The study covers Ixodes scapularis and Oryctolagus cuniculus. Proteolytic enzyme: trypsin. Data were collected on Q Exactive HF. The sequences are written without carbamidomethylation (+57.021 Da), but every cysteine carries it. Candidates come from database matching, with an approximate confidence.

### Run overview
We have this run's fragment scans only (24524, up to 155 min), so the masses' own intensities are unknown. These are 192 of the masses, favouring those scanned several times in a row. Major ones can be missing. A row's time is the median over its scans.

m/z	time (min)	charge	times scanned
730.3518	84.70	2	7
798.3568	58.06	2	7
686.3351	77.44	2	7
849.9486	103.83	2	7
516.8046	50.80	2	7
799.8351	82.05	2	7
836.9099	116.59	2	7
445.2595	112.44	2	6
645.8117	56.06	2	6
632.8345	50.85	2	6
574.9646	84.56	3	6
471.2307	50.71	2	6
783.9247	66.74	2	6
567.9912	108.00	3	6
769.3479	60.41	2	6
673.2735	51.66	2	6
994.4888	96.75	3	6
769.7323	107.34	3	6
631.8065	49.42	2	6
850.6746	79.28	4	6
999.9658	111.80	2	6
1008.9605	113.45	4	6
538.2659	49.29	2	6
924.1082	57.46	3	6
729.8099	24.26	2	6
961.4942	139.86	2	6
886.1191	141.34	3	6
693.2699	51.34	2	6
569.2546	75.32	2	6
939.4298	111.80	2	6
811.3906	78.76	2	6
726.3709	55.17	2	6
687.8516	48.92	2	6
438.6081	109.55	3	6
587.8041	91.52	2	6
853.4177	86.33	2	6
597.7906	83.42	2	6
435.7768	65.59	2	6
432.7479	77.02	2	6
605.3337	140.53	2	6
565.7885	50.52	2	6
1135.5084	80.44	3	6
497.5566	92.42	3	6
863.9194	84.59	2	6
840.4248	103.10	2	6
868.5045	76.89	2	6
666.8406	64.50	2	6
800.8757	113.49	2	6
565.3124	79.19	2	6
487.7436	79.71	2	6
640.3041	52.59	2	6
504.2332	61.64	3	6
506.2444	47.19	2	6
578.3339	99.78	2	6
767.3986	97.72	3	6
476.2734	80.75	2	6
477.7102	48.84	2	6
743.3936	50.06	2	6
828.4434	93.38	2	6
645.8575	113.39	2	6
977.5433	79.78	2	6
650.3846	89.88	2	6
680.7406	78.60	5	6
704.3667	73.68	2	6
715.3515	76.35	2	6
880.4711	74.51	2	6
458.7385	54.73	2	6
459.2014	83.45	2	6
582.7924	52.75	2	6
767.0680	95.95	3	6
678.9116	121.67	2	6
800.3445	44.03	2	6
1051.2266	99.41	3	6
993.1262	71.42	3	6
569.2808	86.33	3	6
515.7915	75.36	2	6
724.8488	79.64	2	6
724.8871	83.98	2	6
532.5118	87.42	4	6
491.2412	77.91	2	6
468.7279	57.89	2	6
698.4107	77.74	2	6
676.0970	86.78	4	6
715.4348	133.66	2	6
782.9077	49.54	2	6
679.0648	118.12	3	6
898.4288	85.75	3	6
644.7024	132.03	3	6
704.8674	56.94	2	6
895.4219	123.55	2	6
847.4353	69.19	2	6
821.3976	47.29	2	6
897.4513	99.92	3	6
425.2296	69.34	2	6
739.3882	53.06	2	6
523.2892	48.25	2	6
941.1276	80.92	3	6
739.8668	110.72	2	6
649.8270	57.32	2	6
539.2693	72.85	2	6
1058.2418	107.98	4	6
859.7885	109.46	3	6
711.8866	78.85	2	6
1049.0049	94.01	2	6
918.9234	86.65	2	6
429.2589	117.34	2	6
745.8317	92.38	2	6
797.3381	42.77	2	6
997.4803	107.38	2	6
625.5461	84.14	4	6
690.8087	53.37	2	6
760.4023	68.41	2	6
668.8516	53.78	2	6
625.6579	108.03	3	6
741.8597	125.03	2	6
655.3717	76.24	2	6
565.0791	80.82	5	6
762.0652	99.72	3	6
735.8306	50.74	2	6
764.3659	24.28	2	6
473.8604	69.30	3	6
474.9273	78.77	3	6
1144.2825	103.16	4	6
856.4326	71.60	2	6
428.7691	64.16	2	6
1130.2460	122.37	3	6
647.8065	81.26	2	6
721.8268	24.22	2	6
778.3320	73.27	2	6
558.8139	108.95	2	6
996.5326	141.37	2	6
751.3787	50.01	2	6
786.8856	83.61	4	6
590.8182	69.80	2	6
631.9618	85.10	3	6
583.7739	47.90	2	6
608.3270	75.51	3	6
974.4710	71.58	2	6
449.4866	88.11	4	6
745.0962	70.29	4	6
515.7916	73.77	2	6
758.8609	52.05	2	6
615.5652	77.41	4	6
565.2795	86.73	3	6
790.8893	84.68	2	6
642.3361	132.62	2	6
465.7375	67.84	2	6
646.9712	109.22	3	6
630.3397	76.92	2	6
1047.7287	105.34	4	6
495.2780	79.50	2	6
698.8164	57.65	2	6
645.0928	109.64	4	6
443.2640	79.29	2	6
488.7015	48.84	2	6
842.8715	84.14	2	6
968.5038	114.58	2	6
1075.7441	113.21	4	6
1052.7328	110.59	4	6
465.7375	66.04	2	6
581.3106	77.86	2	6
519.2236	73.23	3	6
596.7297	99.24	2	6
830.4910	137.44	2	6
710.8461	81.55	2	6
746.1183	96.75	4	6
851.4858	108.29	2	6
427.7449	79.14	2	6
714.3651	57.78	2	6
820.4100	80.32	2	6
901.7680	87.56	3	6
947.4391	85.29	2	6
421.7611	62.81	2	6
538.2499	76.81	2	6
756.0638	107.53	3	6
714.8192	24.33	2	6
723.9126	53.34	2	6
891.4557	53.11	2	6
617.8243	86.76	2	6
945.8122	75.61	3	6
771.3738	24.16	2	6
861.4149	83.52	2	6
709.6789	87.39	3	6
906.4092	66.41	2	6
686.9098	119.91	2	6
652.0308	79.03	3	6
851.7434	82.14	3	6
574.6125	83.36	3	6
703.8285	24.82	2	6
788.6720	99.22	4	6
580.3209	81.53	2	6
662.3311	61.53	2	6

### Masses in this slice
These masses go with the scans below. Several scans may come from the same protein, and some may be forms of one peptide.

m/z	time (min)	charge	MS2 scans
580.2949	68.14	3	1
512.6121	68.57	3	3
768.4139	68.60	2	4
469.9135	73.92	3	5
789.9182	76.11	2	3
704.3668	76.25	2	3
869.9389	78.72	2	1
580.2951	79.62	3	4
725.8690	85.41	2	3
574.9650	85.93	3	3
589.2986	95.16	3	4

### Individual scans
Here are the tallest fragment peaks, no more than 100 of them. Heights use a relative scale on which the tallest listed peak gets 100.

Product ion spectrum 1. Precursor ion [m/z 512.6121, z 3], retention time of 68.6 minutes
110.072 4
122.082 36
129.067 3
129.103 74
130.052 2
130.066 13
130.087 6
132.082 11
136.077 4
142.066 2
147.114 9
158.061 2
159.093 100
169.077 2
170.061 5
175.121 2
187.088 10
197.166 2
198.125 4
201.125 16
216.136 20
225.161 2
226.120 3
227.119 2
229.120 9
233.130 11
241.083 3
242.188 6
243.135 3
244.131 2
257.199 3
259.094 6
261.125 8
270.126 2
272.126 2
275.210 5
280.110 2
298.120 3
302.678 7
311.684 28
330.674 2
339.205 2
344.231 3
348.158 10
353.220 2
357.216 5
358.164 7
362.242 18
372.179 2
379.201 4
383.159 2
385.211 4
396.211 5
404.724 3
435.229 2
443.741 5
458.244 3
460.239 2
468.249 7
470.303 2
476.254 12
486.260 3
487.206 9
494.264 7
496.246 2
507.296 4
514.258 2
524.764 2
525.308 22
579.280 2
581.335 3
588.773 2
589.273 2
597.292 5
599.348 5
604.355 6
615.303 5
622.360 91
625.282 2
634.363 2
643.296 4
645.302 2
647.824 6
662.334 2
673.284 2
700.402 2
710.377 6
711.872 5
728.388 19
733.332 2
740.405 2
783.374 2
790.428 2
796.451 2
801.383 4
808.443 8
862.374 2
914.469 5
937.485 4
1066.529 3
Ion assignments: 147.114 = y1; 275.210 = y2; 362.242 = y3; 525.308 = y4; 622.360 = y5; 311.684 = y5^2; 808.443 = y6; 404.724 = y6^2; 937.485 = y7; 1066.529 = y8; 647.824 = y10^2; 711.872 = y11^2; 242.188 = b2; 357.216 = b3; 470.303 = b4; 599.348 = b5; 728.388 = b6; 914.469 = b7; 129.103 = y1-H2O; 130.087 = y1-NH3; 257.199 = y2-H2O; 344.231 = y3-H2O; 507.296 = y4-H2O; 604.355 = y5-H2O; 302.678 = y5-H2O^2; 790.428 = y6-H2O; 396.211 = y6-NH3^2; 460.239 = y7-H2O^2; 524.764 = y8-H2O^2; 225.161 = b2-NH3; 339.205 = b3-H2O; 581.335 = b5-H2O; 710.377 = b6-H2O; 579.280 = b9-NH3^2; 198.125 = SK-H2O internal; 201.125 = DL-CO internal; 216.136 = SK internal; 229.120 = DL internal; 233.130 = PY-CO internal; 241.083 = EE-H2O internal; 243.135 = LE internal; 244.131 = KD internal; 259.094 = EE internal; 261.125 = PY internal; 348.158 = PYS internal; 358.164 = DLE internal; 372.179 = LEE internal; 379.201 = YSK internal; 476.254 = PYSK internal; 486.260 = KDLE internal; 487.206 = DLEE internal; 136.077 = immonium Y; 159.093 = immonium W
Rank 1: LKDLEEWPYSKK (confidence 99%)
Protein: Putative vitellogenin-1 (A0A4D5RGV6)

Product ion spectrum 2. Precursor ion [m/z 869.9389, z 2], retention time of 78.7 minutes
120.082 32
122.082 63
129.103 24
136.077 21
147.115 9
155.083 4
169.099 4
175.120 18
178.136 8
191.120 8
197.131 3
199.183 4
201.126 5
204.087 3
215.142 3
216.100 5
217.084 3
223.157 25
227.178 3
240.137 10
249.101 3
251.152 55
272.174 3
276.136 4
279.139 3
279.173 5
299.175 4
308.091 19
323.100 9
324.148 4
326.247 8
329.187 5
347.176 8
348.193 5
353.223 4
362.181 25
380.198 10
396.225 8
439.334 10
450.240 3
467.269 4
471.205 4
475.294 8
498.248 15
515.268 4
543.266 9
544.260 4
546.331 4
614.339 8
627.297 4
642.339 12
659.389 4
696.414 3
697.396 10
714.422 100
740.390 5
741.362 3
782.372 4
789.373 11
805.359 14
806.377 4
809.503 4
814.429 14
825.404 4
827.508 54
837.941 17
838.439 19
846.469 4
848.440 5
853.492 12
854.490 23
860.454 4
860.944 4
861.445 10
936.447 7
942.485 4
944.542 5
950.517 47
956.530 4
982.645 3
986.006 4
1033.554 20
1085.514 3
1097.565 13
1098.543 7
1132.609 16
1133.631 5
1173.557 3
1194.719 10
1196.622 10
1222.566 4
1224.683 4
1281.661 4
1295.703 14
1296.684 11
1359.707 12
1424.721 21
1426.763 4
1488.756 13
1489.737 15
Ion assignments: 175.120 = y1; 498.248 = y4; 627.297 = y5; 740.390 = y6; 950.517 = y8; 1097.565 = y9; 1196.622 = y10; 1359.707 = y11; 1488.756 = y12; 251.152 = b2; 380.198 = b3; 543.266 = b4; 642.339 = b5; 789.373 = b6; 1033.554 = y9-CH4SO; 362.181 = b3-H2O; 223.157 = a2; 515.268 = a4; 614.339 = a5; 837.941 = p-CH4SO^2; 860.944 = p-H2O^2; 861.445 = p-NH3^2; 136.077 = immonium Y; 838.439 = p-CH4SO^2 13C
Rank 1: HLEYVM[Oxidation]PIIEGHER (confidence 99%)
Protein: Putative vitellogenin-1 (A0A4D5RGV6)

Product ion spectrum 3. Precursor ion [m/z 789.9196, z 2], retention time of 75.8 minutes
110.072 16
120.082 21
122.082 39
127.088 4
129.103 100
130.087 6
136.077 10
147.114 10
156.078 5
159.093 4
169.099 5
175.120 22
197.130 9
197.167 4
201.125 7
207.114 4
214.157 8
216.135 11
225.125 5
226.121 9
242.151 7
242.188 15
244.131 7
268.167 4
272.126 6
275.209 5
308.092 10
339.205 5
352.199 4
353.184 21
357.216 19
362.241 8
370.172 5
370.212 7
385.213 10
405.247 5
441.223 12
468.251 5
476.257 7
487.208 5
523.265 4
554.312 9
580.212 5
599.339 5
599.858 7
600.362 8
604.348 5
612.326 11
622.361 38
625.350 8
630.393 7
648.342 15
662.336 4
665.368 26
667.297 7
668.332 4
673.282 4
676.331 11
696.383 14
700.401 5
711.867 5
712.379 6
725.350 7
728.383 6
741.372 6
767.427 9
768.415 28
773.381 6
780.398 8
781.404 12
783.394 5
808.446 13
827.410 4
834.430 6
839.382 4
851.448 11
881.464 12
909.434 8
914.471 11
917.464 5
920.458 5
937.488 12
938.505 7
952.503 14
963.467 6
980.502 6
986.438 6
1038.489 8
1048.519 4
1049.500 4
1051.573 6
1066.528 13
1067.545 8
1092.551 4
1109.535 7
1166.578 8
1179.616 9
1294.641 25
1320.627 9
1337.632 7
Relative to scan 1, the neutral mass is about 43.01 Da heavier. The peaks in common include that scan's y1, y2, y3, y5, y6, y7, y8 and y11^2.
Ion assignments: 147.114 = y1; 275.209 = y2; 362.241 = y3; 622.361 = y5; 808.446 = y6; 937.488 = y7; 1066.528 = y8; 1179.616 = y9; 1294.641 = y10; 711.867 = y11^2; 130.087 = y1-NH3; 604.348 = y5-H2O; 920.458 = y7-NH3; 1048.519 = y8-H2O; 1049.500 = y8-NH3; 268.167 = b2-NH3; 129.103 = a1; 781.404 = p-NH3^2; 357.216 = KDL internal; 476.257 = PYSK internal; 487.208 = DLEE internal; 136.077 = immonium Y; 159.093 = immonium W
Rank 1: [Carbamyl]-LKDLEEWPYSKK (confidence 65%); or LKDLEEWPYSK[Carbamyl]K (confidence 5%)
Localization is not certain.
Protein: Putative vitellogenin-1 (A0A4D5RGV6), if the peptide is right

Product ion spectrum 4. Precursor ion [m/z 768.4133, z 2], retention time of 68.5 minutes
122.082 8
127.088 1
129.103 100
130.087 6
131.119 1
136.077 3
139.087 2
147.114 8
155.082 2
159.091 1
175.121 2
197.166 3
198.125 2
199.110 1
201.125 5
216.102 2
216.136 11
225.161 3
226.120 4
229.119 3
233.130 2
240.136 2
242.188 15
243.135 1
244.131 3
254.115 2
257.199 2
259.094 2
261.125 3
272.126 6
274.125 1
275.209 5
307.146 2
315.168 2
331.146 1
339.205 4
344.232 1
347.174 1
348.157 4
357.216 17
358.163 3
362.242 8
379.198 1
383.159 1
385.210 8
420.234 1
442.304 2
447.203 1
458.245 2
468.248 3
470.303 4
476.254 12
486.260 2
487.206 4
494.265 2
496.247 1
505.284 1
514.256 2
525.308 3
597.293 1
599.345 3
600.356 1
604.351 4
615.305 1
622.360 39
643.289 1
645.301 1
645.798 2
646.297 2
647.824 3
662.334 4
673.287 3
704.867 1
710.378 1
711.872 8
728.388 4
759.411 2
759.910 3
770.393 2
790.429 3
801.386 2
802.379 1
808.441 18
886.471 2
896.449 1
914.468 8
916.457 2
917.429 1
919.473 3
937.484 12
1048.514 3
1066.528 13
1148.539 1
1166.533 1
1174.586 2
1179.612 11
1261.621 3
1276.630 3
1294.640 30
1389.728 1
The same neutral mass as scan 1, in a different charge state and at about the same time. Shared peaks include scan 1's y3, y4, y5, y6, y7, y8, y10^2 and y11^2.
Ion assignments: 147.114 = y1; 275.209 = y2; 362.242 = y3; 525.308 = y4; 622.360 = y5; 808.441 = y6; 937.484 = y7; 1066.528 = y8; 1179.612 = y9; 1294.640 = y10; 647.824 = y10^2; 711.872 = y11^2; 242.188 = b2; 357.216 = b3; 470.303 = b4; 599.345 = b5; 728.388 = b6; 914.468 = b7; 1174.586 = b9; 1261.621 = b10; 129.103 = y1-H2O; 130.087 = y1-NH3; 257.199 = y2-H2O; 344.232 = y3-H2O; 604.351 = y5-H2O; 790.429 = y6-H2O; 919.473 = y7-H2O; 1048.514 = y8-H2O; 1276.630 = y10-H2O; 225.161 = b2-NH3; 339.205 = b3-H2O; 710.378 = b6-H2O; 896.449 = b7-H2O; 442.304 = a4; 886.471 = a7; 759.411 = p-H2O^2; 198.125 = SK-H2O internal; 201.125 = DL-CO internal; 216.136 = SK internal; 229.119 = DL internal; 233.130 = PY-CO internal; 243.135 = LE internal; 244.131 = KD internal; 259.094 = EE internal; 261.125 = PY internal; 348.157 = PYS internal; 358.163 = DLE internal; 379.198 = YSK internal; 447.203 = WPY internal; 476.254 = PYSK internal; 486.260 = KDLE internal; 487.206 = DLEE internal; 136.077 = immonium Y; 159.091 = immonium W; 759.910 = p-H2O^2 13C
Rank 1: LKDLEEWPYSKK (confidence 99%)
Protein: Putative vitellogenin-1 (A0A4D5RGV6)

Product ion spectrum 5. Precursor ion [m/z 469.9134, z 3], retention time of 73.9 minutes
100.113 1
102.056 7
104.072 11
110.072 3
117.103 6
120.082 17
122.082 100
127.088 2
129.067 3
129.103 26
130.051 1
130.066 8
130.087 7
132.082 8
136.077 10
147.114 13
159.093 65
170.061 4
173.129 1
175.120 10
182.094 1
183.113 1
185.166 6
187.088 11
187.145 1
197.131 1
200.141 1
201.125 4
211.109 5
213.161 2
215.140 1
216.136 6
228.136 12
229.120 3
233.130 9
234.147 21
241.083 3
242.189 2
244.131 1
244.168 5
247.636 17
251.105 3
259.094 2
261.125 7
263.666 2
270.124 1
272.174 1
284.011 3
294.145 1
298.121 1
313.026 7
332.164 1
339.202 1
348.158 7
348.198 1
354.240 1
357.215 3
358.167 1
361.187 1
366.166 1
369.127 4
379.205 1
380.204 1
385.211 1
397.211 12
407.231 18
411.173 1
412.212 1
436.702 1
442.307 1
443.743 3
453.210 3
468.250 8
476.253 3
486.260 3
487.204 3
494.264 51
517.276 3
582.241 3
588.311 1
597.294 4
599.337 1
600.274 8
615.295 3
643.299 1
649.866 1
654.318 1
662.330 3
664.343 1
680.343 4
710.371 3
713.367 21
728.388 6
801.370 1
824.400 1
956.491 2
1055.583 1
Against scan 4, the neutral mass is about 128.09 Da lighter. The peaks in common include scan 4's b2, b3, b6 and y1. Shifted by that mass: that scan's y3 to 234.147 (y2 here), y4 to 397.211 (y3 here), y5 to 494.264 (y4 here), y6 to 680.343 (y5 here).
Ion assignments: 147.114 = y1; 234.147 = y2; 397.211 = y3; 494.264 = y4; 247.636 = y4^2; 680.343 = y5; 242.189 = b2; 357.215 = b3; 728.388 = b6; 129.103 = y1-H2O; 130.087 = y1-NH3; 216.136 = y2-H2O; 476.253 = y4-H2O; 662.330 = y5-H2O; 332.164 = y5-NH3^2; 339.202 = b3-H2O; 710.371 = b6-H2O; 348.158 = PYS internal; 486.260 = KDLE internal; 487.204 = DLEE internal; 102.056 = immonium E; 136.077 = immonium Y; 159.093 = immonium W
Rank 1: LKDLEEWPYSK (confidence 98%)
Protein: Putative vitellogenin-1 (A0A4D5RGV6)

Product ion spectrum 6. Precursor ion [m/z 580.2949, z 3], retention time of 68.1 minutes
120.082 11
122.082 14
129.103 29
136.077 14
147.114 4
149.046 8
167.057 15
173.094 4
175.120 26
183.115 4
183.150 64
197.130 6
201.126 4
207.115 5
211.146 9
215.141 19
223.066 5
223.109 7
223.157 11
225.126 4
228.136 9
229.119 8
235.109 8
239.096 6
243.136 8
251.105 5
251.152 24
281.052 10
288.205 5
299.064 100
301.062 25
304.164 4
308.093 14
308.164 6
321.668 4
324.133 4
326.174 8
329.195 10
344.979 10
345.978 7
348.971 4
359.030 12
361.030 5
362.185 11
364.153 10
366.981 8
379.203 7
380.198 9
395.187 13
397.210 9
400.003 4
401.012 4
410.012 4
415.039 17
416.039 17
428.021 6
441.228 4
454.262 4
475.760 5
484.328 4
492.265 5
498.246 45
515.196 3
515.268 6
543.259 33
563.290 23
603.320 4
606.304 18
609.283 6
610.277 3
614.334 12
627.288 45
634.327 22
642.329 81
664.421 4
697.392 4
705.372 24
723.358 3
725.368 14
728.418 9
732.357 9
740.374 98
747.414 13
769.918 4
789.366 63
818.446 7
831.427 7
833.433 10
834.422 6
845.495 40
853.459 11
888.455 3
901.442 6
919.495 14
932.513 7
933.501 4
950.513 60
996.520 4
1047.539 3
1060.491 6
The same neutral mass as scan 2, in a different charge state, but 11 min earlier. Shared peaks include that scan's b4, b5, b6, y1, y4, y5, y6 and y8.
Ion assignments: 175.120 = y1; 304.164 = y2; 441.228 = y3; 498.246 = y4; 627.288 = y5; 740.374 = y6; 853.459 = y7; 950.513 = y8; 475.760 = y8^2; 251.152 = b2; 380.198 = b3; 543.259 = b4; 642.329 = b5; 321.668 = b5^2; 789.366 = b6; 395.187 = b6^2; 609.283 = y5-H2O; 362.185 = b3-H2O; 725.368 = b6-CH4SO; 223.157 = a2; 515.268 = a4; 614.334 = a5; 183.150 = PI-CO internal; 211.146 = PI internal; 215.141 = LE-CO internal; 225.126 = LE-H2O internal; 243.136 = LE internal; 324.133 = EGH internal; 136.077 = immonium Y
Rank 1: HLEYVM[Oxidation]PIIEGHER (confidence 99%)
Protein: Putative vitellogenin-1 (A0A4D5RGV6)

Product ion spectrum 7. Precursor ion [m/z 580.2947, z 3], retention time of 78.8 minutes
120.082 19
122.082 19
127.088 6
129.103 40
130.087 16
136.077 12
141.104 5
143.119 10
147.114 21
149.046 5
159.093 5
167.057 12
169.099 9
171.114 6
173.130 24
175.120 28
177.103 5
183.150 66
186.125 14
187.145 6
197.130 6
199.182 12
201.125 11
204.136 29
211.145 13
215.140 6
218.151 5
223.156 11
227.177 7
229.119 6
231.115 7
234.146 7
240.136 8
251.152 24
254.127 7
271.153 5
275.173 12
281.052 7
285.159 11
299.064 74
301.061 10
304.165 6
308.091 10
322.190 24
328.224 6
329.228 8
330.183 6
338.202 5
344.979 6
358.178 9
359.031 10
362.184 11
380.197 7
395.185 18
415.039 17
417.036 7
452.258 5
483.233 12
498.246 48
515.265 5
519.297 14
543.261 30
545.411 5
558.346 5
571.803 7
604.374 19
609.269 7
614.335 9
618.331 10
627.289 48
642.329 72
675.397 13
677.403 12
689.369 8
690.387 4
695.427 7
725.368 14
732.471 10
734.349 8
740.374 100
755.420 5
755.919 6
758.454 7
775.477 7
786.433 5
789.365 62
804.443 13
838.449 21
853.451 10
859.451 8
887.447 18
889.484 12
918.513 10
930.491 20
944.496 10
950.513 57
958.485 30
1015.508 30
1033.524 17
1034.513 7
The same precursor as scan 6, but 11 min later. The peaks in common include that scan's b6^2, y1, y2, y4, y5, y6, y7 and y8.
Ion assignments: 175.120 = y1; 304.165 = y2; 498.246 = y4; 627.289 = y5; 740.374 = y6; 853.451 = y7; 950.513 = y8; 251.152 = b2; 380.197 = b3; 543.261 = b4; 642.329 = b5; 789.365 = b6; 395.185 = b6^2; 362.184 = b3-H2O; 725.368 = b6-CH4SO; 223.156 = a2; 515.265 = a4; 614.335 = a5; 136.077 = immonium Y
Rank 1: HLEYVM[Oxidation]PIIEGHER (confidence 99%)
Protein: Putative vitellogenin-1 (A0A4D5RGV6)

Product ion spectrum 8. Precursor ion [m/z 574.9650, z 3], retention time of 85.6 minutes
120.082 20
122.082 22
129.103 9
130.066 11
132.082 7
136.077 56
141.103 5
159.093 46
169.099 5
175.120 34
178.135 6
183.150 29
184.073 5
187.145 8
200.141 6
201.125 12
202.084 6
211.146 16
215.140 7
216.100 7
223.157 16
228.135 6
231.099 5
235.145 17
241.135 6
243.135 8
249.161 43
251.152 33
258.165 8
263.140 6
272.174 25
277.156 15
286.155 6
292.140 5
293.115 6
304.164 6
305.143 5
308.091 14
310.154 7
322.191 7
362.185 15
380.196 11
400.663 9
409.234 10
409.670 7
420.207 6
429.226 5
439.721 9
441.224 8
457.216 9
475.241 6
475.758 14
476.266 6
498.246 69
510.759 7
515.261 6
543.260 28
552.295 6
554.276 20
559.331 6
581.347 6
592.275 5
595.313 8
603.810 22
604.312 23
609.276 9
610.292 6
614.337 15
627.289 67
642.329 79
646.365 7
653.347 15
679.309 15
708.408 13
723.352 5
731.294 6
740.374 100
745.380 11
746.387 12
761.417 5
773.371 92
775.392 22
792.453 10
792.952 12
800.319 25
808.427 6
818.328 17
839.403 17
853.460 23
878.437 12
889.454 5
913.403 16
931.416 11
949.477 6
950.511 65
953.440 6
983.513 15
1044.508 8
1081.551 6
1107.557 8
Against scan 7, the neutral mass is about 15.99 Da lighter. The peaks in common include that scan's b5, y1, y2, y4, y5, y6, y7 and y8. Moved by the same mass: that scan's b6 to 773.371.
Ion assignments: 175.120 = y1; 304.164 = y2; 441.224 = y3; 498.246 = y4; 627.289 = y5; 740.374 = y6; 853.460 = y7; 950.511 = y8; 475.758 = y8^2; 1081.551 = y9; 251.152 = b2; 380.196 = b3; 543.260 = b4; 642.329 = b5; 773.371 = b6; 983.513 = b8; 286.155 = y2-H2O; 609.276 = y5-H2O; 305.143 = y5-H2O^2; 723.352 = y6-NH3; 362.185 = b3-H2O; 604.312 = b10-H2O^2; 223.157 = a2; 614.337 = a5; 745.380 = a6; 183.150 = PI-CO internal; 211.146 = PI internal; 215.140 = LE-CO internal; 235.145 = YV-CO internal; 243.135 = LE internal; 263.140 = YV internal; 293.115 = EY internal; 136.077 = immonium Y
Rank 1: HLEYVMPIIEGHER (confidence 99%)
Protein: Putative vitellogenin-1 (A0A4D5RGV6)

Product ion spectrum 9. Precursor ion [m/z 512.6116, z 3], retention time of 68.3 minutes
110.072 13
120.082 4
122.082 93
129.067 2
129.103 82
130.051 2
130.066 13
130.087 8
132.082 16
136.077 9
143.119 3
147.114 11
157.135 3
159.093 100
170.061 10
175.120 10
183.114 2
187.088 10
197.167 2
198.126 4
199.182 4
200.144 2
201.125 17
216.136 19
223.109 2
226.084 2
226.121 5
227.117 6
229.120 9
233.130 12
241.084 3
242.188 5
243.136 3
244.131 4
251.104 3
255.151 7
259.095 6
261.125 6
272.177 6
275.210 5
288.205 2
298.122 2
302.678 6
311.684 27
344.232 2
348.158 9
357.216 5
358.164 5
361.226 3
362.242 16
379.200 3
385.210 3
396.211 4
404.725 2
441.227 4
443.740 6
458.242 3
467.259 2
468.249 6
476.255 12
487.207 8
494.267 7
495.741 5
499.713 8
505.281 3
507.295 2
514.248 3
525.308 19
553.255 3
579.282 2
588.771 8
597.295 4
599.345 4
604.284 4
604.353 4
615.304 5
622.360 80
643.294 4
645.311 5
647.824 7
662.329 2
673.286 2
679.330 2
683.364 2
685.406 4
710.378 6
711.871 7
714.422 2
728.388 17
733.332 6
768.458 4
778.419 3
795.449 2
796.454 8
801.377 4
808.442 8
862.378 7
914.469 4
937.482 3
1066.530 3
Same neutral mass as scan 4, at another charge and at about the same time. Shared peaks include scan 4's y3, y4, y5, y6, y7, y8, y10^2 and y11^2.
Ion assignments: 147.114 = y1; 275.210 = y2; 362.242 = y3; 525.308 = y4; 622.360 = y5; 311.684 = y5^2; 808.442 = y6; 404.725 = y6^2; 937.482 = y7; 1066.530 = y8; 647.824 = y10^2; 711.871 = y11^2; 242.188 = b2; 357.216 = b3; 599.345 = b5; 728.388 = b6; 914.469 = b7; 129.103 = y1-H2O; 130.087 = y1-NH3; 344.232 = y3-H2O; 507.295 = y4-H2O; 604.353 = y5-H2O; 302.678 = y5-H2O^2; 396.211 = y6-NH3^2; 710.378 = b6-H2O; 579.282 = b9-NH3^2; 348.158 = PYS internal; 358.164 = DLE internal; 379.200 = YSK internal; 476.255 = PYSK internal; 487.207 = DLEE internal; 136.077 = immonium Y; 159.093 = immonium W
Rank 1: LKDLEEWPYSKK (confidence 99%)
Protein: Putative vitellogenin-1 (A0A4D5RGV6)

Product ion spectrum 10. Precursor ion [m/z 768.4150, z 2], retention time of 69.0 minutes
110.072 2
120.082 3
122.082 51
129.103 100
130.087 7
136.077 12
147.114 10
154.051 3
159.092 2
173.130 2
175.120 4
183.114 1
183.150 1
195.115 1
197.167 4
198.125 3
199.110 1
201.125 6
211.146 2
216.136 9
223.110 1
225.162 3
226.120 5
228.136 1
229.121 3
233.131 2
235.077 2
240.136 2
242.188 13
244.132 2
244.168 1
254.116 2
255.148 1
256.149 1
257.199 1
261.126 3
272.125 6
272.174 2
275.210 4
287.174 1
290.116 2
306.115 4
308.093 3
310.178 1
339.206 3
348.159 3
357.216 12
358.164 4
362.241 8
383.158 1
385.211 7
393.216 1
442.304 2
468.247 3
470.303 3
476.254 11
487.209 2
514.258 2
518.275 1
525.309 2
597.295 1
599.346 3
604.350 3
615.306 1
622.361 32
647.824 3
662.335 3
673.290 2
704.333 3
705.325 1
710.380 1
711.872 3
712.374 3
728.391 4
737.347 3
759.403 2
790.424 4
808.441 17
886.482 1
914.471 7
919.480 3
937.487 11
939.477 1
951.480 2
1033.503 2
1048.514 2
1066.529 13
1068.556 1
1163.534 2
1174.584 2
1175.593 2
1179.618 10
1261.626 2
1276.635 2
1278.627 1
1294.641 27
Same neutral mass as scan 1, in a different charge state and at about the same time. Shared peaks include scan 1's y3, y4, y5, y6, y7, y8, y10^2 and y11^2.
Ion assignments: 147.114 = y1; 275.210 = y2; 362.241 = y3; 525.309 = y4; 622.361 = y5; 808.441 = y6; 937.487 = y7; 1066.529 = y8; 1179.618 = y9; 1294.641 = y10; 647.824 = y10^2; 711.872 = y11^2; 242.188 = b2; 357.216 = b3; 470.303 = b4; 599.346 = b5; 728.391 = b6; 914.471 = b7; 1174.584 = b9; 1261.626 = b10; 129.103 = y1-H2O; 130.087 = y1-NH3; 257.199 = y2-H2O; 604.350 = y5-H2O; 790.424 = y6-H2O; 919.480 = y7-H2O; 1048.514 = y8-H2O; 1276.635 = y10-H2O; 225.162 = b2-NH3; 339.206 = b3-H2O; 710.380 = b6-H2O; 442.304 = a4; 759.403 = p-H2O^2; 198.125 = SK-H2O internal; 201.125 = DL-CO internal; 216.136 = SK internal; 229.121 = DL internal; 233.131 = PY-CO internal; 244.132 = KD internal; 261.126 = PY internal; 348.159 = PYS internal; 358.164 = DLE internal; 476.254 = PYSK internal; 487.209 = DLEE internal; 136.077 = immonium Y; 159.092 = immonium W; 712.374 = y11^2 13C; 1175.593 = b9 13C
Rank 1: LKDLEEWPYSKK (confidence 99%)
Protein: Putative vitellogenin-1 (A0A4D5RGV6)

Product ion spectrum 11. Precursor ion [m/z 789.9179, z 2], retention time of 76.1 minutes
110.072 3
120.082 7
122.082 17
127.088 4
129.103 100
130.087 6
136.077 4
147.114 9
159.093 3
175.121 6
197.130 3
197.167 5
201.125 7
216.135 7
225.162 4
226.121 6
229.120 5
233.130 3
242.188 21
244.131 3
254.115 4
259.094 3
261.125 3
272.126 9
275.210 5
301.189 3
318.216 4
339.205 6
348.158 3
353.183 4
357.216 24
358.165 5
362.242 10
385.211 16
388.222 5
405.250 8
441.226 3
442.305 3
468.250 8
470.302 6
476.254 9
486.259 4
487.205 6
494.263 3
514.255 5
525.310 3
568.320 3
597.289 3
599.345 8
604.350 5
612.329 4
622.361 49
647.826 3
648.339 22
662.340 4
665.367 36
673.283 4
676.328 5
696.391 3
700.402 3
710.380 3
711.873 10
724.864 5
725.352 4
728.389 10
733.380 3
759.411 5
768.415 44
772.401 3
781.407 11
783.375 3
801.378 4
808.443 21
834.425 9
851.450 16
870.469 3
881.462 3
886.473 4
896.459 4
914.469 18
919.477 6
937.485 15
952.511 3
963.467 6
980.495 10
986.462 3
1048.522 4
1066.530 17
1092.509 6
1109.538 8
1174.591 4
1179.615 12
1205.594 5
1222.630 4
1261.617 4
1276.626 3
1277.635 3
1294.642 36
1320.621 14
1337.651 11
Relative to scan 10, the neutral mass is about 43.01 Da heavier. Recurring here: that scan's b3, b4, b5, b6, b7, b9, b10 and y1. Shifted by that mass: that scan's y2 to 318.216, y3 to 405.250, y4 to 568.320, y5 to 665.367, y6 to 851.450.
Ion assignments: 147.114 = y1; 318.216 = y2; 405.250 = y3; 568.320 = y4; 665.367 = y5; 851.450 = y6; 980.495 = y7; 1109.538 = y8; 1222.630 = y9; 1337.651 = y10; 733.380 = y11^2; 242.188 = b2; 357.216 = b3; 470.302 = b4; 599.345 = b5; 728.389 = b6; 914.469 = b7; 1174.591 = b9; 1261.617 = b10; 129.103 = y1-H2O; 130.087 = y1-NH3; 301.189 = y2-NH3; 388.222 = y3-NH3; 648.339 = y5-NH3; 834.425 = y6-NH3; 963.467 = y7-NH3; 1092.509 = y8-NH3; 1205.594 = y9-NH3; 1320.621 = y10-NH3; 724.864 = y11-NH3^2; 225.162 = b2-NH3; 339.205 = b3-H2O; 710.380 = b6-H2O; 896.459 = b7-H2O; 442.305 = a4; 886.473 = a7; 781.407 = p-NH3^2; 348.158 = PYS internal; 358.165 = DLE internal; 486.259 = KDLE internal; 487.205 = DLEE internal; 136.077 = immonium Y; 159.093 = immonium W
Rank 1: LKDLEEWPYSK[Carbamyl]K (confidence 90%)
Protein: Putative vitellogenin-1 (A0A4D5RGV6)

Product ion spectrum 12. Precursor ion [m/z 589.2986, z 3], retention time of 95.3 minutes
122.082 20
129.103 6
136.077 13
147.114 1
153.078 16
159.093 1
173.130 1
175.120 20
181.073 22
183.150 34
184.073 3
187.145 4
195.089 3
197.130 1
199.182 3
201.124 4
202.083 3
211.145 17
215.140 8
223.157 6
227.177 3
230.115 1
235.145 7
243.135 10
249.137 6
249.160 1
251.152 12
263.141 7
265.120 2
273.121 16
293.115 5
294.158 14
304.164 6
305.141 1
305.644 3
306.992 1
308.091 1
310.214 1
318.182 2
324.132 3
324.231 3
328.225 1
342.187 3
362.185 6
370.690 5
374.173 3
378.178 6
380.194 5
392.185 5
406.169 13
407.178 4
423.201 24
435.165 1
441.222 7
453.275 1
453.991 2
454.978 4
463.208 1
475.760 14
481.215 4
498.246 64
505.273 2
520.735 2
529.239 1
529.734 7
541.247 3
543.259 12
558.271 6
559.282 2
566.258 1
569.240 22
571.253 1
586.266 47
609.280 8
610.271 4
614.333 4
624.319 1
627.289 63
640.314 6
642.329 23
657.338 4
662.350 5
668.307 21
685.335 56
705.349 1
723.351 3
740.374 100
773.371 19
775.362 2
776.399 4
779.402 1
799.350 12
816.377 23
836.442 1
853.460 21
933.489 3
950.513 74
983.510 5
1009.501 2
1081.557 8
Against scan 8, this peptide measures about 43.00 Da heavier. Recurring here: that scan's y3, y4, y5, y6, y7, y8, y8^2 and y9. Shifted by that mass: that scan's b2 to 294.158, b3 to 423.201, b4 to 586.266, b5 to 685.335, b6 to 816.377.
Ion assignments: 175.120 = y1; 304.164 = y2; 441.222 = y3; 498.246 = y4; 627.289 = y5; 740.374 = y6; 370.690 = y6^2; 853.460 = y7; 950.513 = y8; 475.760 = y8^2; 1081.557 = y9; 181.073 = b1; 294.158 = b2; 423.201 = b3; 586.266 = b4; 685.335 = b5; 816.377 = b6; 481.215 = y4-NH3; 609.280 = y5-H2O; 305.141 = y5-H2O^2; 723.351 = y6-NH3; 933.489 = y8-NH3; 153.078 = a1; 558.271 = a4; 657.338 = a5; 183.150 = PI-CO internal; 195.089 = GH internal; 199.182 = II-CO internal; 211.145 = PI internal; 215.140 = LE-CO internal; 227.177 = II internal; 235.145 = YV-CO internal; 243.135 = LE internal; 263.141 = YV internal; 265.120 = EY-CO internal; 293.115 = EY internal; 324.132 = EGH internal; 324.231 = PII internal; 342.187 = MPI internal; 374.173 = EYV-H2O internal; 392.185 = EYV internal; 453.275 = PIIE internal; 505.273 = LEYV internal; 136.077 = immonium Y
Rank 1: [Carbamyl]-HLEYVMPIIEGHER (confidence 85%)
Protein: Putative vitellogenin-1 (A0A4D5RGV6)

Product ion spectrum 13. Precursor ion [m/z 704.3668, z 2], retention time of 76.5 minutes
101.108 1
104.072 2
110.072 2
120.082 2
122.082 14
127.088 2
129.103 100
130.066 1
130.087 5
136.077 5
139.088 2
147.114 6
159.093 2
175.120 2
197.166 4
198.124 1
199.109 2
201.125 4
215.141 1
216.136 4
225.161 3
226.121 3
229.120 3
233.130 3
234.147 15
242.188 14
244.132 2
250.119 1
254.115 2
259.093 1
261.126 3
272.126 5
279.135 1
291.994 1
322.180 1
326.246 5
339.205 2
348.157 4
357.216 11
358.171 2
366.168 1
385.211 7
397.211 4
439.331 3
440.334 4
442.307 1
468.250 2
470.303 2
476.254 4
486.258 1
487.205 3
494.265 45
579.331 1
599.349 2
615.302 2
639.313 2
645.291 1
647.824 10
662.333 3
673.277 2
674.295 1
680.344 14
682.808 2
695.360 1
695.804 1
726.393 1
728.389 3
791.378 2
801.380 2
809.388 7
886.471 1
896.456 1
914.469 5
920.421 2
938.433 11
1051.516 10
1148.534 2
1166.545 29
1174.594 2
The same neutral mass as scan 5, in a different charge state, but 3 min later. The peaks in common include scan 5's b2, b3, b6, y1, y2, y3, y4 and y5.
Ion assignments: 147.114 = y1; 234.147 = y2; 397.211 = y3; 494.265 = y4; 680.344 = y5; 809.388 = y6; 938.433 = y7; 1051.516 = y8; 1166.545 = y9; 647.824 = y10^2; 242.188 = b2; 357.216 = b3; 470.303 = b4; 599.349 = b5; 728.389 = b6; 914.469 = b7; 1174.594 = b9; 129.103 = y1-H2O; 130.087 = y1-NH3; 216.136 = y2-H2O; 476.254 = y4-H2O; 662.333 = y5-H2O; 791.378 = y6-H2O; 920.421 = y7-H2O; 1148.534 = y9-H2O; 639.313 = y10-NH3^2; 225.161 = b2-NH3; 339.205 = b3-H2O; 896.456 = b7-H2O; 442.307 = a4; 886.471 = a7; 695.360 = p-H2O^2; 201.125 = DL-CO internal; 229.120 = DL internal; 233.130 = PY-CO internal; 244.132 = KD internal; 259.093 = EE internal; 261.126 = PY internal; 348.157 = PYS internal; 486.258 = KDLE internal; 487.205 = DLEE internal; 101.108 = immonium K; 136.077 = immonium Y; 159.093 = immonium W
Rank 1: LKDLEEWPYSK (confidence 99%)
Protein: Putative vitellogenin-1 (A0A4D5RGV6)

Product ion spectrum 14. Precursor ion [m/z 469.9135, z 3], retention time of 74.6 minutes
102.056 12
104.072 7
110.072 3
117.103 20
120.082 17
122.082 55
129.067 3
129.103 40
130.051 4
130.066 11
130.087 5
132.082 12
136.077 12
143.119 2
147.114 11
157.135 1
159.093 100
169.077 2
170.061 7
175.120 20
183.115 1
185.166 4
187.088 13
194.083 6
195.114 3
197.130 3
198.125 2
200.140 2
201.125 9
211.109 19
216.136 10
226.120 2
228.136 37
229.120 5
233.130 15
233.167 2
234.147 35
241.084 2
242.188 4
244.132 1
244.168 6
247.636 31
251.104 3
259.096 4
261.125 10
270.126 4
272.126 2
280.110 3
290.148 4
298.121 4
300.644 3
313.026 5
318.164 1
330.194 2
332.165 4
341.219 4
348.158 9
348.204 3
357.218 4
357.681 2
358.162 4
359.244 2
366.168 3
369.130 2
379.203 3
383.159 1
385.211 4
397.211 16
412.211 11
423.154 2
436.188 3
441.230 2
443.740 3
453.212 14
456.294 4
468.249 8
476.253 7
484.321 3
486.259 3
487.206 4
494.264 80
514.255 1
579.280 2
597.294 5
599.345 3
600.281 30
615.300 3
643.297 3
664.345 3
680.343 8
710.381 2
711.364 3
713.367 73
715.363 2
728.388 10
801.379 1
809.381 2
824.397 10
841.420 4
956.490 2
Same precursor as scan 5. Shared peaks include scan 5's b3, b6, y1, y2, y3, y4, y4^2 and y5.
Ion assignments: 147.114 = y1; 234.147 = y2; 397.211 = y3; 494.264 = y4; 247.636 = y4^2; 680.343 = y5; 809.381 = y6; 242.188 = b2; 357.218 = b3; 599.345 = b5; 728.388 = b6; 129.103 = y1-H2O; 130.087 = y1-NH3; 216.136 = y2-H2O; 379.203 = y3-H2O; 476.253 = y4-H2O; 332.165 = y5-NH3^2; 710.381 = b6-H2O; 711.364 = b6-NH3; 579.280 = b9-NH3^2; 348.158 = PYS internal; 358.162 = DLE internal; 486.259 = KDLE internal; 487.206 = DLEE internal; 102.056 = immonium E; 136.077 = immonium Y; 159.093 = immonium W
Rank 1: LKDLEEWPYSK (confidence 98%)
Protein: Putative vitellogenin-1 (A0A4D5RGV6)
Probably mixed in: VQLFYDR/2 at m/z 470.75, with 175.120 = y1; 228.136 = b2; 290.148 = y2; 341.219 = b3; 453.212 = y3; 600.281 = y4; 713.367 = y5

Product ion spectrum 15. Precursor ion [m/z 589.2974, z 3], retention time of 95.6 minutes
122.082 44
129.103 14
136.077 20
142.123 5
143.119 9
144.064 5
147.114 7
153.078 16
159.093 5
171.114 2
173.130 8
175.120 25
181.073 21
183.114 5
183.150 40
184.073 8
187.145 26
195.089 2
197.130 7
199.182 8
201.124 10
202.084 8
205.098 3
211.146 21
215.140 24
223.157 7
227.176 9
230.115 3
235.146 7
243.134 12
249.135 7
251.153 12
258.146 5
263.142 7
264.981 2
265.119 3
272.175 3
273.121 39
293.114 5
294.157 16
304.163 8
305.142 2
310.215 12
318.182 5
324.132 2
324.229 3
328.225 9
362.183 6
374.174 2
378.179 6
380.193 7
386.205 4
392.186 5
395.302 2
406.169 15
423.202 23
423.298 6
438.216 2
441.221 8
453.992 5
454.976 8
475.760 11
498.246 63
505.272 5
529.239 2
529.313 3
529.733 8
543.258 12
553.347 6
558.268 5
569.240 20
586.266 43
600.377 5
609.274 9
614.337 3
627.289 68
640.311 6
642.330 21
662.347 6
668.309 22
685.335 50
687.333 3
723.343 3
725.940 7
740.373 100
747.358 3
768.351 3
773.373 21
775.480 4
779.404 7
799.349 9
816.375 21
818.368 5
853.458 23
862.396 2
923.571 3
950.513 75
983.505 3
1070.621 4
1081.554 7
The same precursor as scan 12 and at about the same time. Shared peaks include that scan's y3, y4, y5, y6, y7, y8, y8^2 and y9.
Ion assignments: 175.120 = y1; 304.163 = y2; 441.221 = y3; 498.246 = y4; 627.289 = y5; 740.373 = y6; 853.458 = y7; 950.513 = y8; 475.760 = y8^2; 1081.554 = y9; 181.073 = b1; 294.157 = b2; 423.202 = b3; 586.266 = b4; 685.335 = b5; 816.375 = b6; 609.274 = y5-H2O; 305.142 = y5-H2O^2; 723.343 = y6-NH3; 153.078 = a1; 558.268 = a4; 183.150 = PI-CO internal; 195.089 = GH internal; 199.182 = II-CO internal; 211.146 = PI internal; 215.140 = LE-CO internal; 227.176 = II internal; 235.146 = YV-CO internal; 243.134 = LE internal; 263.142 = YV internal; 265.119 = EY-CO internal; 293.114 = EY internal; 324.132 = EGH internal; 324.229 = PII internal; 374.174 = EYV-H2O internal; 392.186 = EYV internal; 505.272 = LEYV internal; 136.077 = immonium Y
Rank 1: [Carbamyl]-HLEYVMPIIEGHER (confidence 85%)
Protein: Putative vitellogenin-1 (A0A4D5RGV6)

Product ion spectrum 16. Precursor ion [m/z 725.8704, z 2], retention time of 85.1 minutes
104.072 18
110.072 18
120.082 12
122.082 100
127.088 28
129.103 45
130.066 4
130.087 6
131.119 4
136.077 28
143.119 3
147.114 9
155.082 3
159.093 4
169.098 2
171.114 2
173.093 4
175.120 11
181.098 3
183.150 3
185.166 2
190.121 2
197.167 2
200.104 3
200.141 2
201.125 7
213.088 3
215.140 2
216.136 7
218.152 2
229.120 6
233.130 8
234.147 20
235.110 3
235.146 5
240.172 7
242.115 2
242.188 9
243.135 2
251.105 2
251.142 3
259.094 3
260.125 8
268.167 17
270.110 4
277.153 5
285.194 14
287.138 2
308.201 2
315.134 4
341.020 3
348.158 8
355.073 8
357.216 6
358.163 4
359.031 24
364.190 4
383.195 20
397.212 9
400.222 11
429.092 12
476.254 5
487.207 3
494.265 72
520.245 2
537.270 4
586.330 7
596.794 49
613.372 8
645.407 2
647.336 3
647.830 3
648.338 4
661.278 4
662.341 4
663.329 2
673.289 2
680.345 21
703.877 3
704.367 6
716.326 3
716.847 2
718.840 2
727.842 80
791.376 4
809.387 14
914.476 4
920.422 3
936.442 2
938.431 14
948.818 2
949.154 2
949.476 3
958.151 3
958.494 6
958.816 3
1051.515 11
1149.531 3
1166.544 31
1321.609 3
Compared with scan 13, this peptide measures about 43.01 Da heavier. Recurring here: scan 13's y2, y3, y4, y5, y6, y7, y8 and y9. Moved by the same mass: that scan's b2 to 285.194, b3 to 400.222.
Ion assignments: 147.114 = y1; 234.147 = y2; 397.212 = y3; 494.265 = y4; 680.345 = y5; 809.387 = y6; 938.431 = y7; 1051.515 = y8; 1166.544 = y9; 285.194 = b2; 400.222 = b3; 129.103 = y1-H2O; 130.087 = y1-NH3; 216.136 = y2-H2O; 476.254 = y4-H2O; 791.376 = y6-H2O; 920.422 = y7-H2O; 268.167 = b2-NH3; 383.195 = b3-NH3; 348.158 = PYS internal; 358.163 = DLE internal; 487.207 = DLEE internal; 136.077 = immonium Y; 159.093 = immonium W
Rank 1: LK[Carbamyl]DLEEWPYSK (confidence 80%); or [Carbamyl]-LKDLEEWPYSK (confidence 10%)
Localization is not certain.
Protein: Putative vitellogenin-1 (A0A4D5RGV6)

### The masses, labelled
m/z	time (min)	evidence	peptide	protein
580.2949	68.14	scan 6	HLEYVM[Oxidation]PIIEGHER	Putative vitellogenin-1 (A0A4D5RGV6)
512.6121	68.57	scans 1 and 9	LKDLEEWPYSKK	Putative vitellogenin-1 (A0A4D5RGV6)
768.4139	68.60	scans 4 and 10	LKDLEEWPYSKK	Putative vitellogenin-1 (A0A4D5RGV6)
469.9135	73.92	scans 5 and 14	LKDLEEWPYSK	Putative vitellogenin-1 (A0A4D5RGV6)
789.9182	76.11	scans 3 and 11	LKDLEEWPYSK[Carbamyl]K	Putative vitellogenin-1 (A0A4D5RGV6)
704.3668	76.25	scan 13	LKDLEEWPYSK	Putative vitellogenin-1 (A0A4D5RGV6)
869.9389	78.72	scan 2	HLEYVM[Oxidation]PIIEGHER	Putative vitellogenin-1 (A0A4D5RGV6)
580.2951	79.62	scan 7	HLEYVM[Oxidation]PIIEGHER	Putative vitellogenin-1 (A0A4D5RGV6)
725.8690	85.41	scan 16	LK[Carbamyl]DLEEWPYSK (site uncertain)	Putative vitellogenin-1 (A0A4D5RGV6)
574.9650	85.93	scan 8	HLEYVMPIIEGHER	Putative vitellogenin-1 (A0A4D5RGV6)
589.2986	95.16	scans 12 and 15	[Carbamyl]-HLEYVMPIIEGHER	Putative vitellogenin-1 (A0A4D5RGV6)

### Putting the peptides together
- Scans 1, 2, 4, 5, 6, 7, 8, 9, 10, 11, 12, 13, 14, 15 and 16: 3 peptides of Putative vitellogenin-1 (A0A4D5RGV6). These scans cover residues 668-693 of its 1693 residues. Scan 3 may belong here too.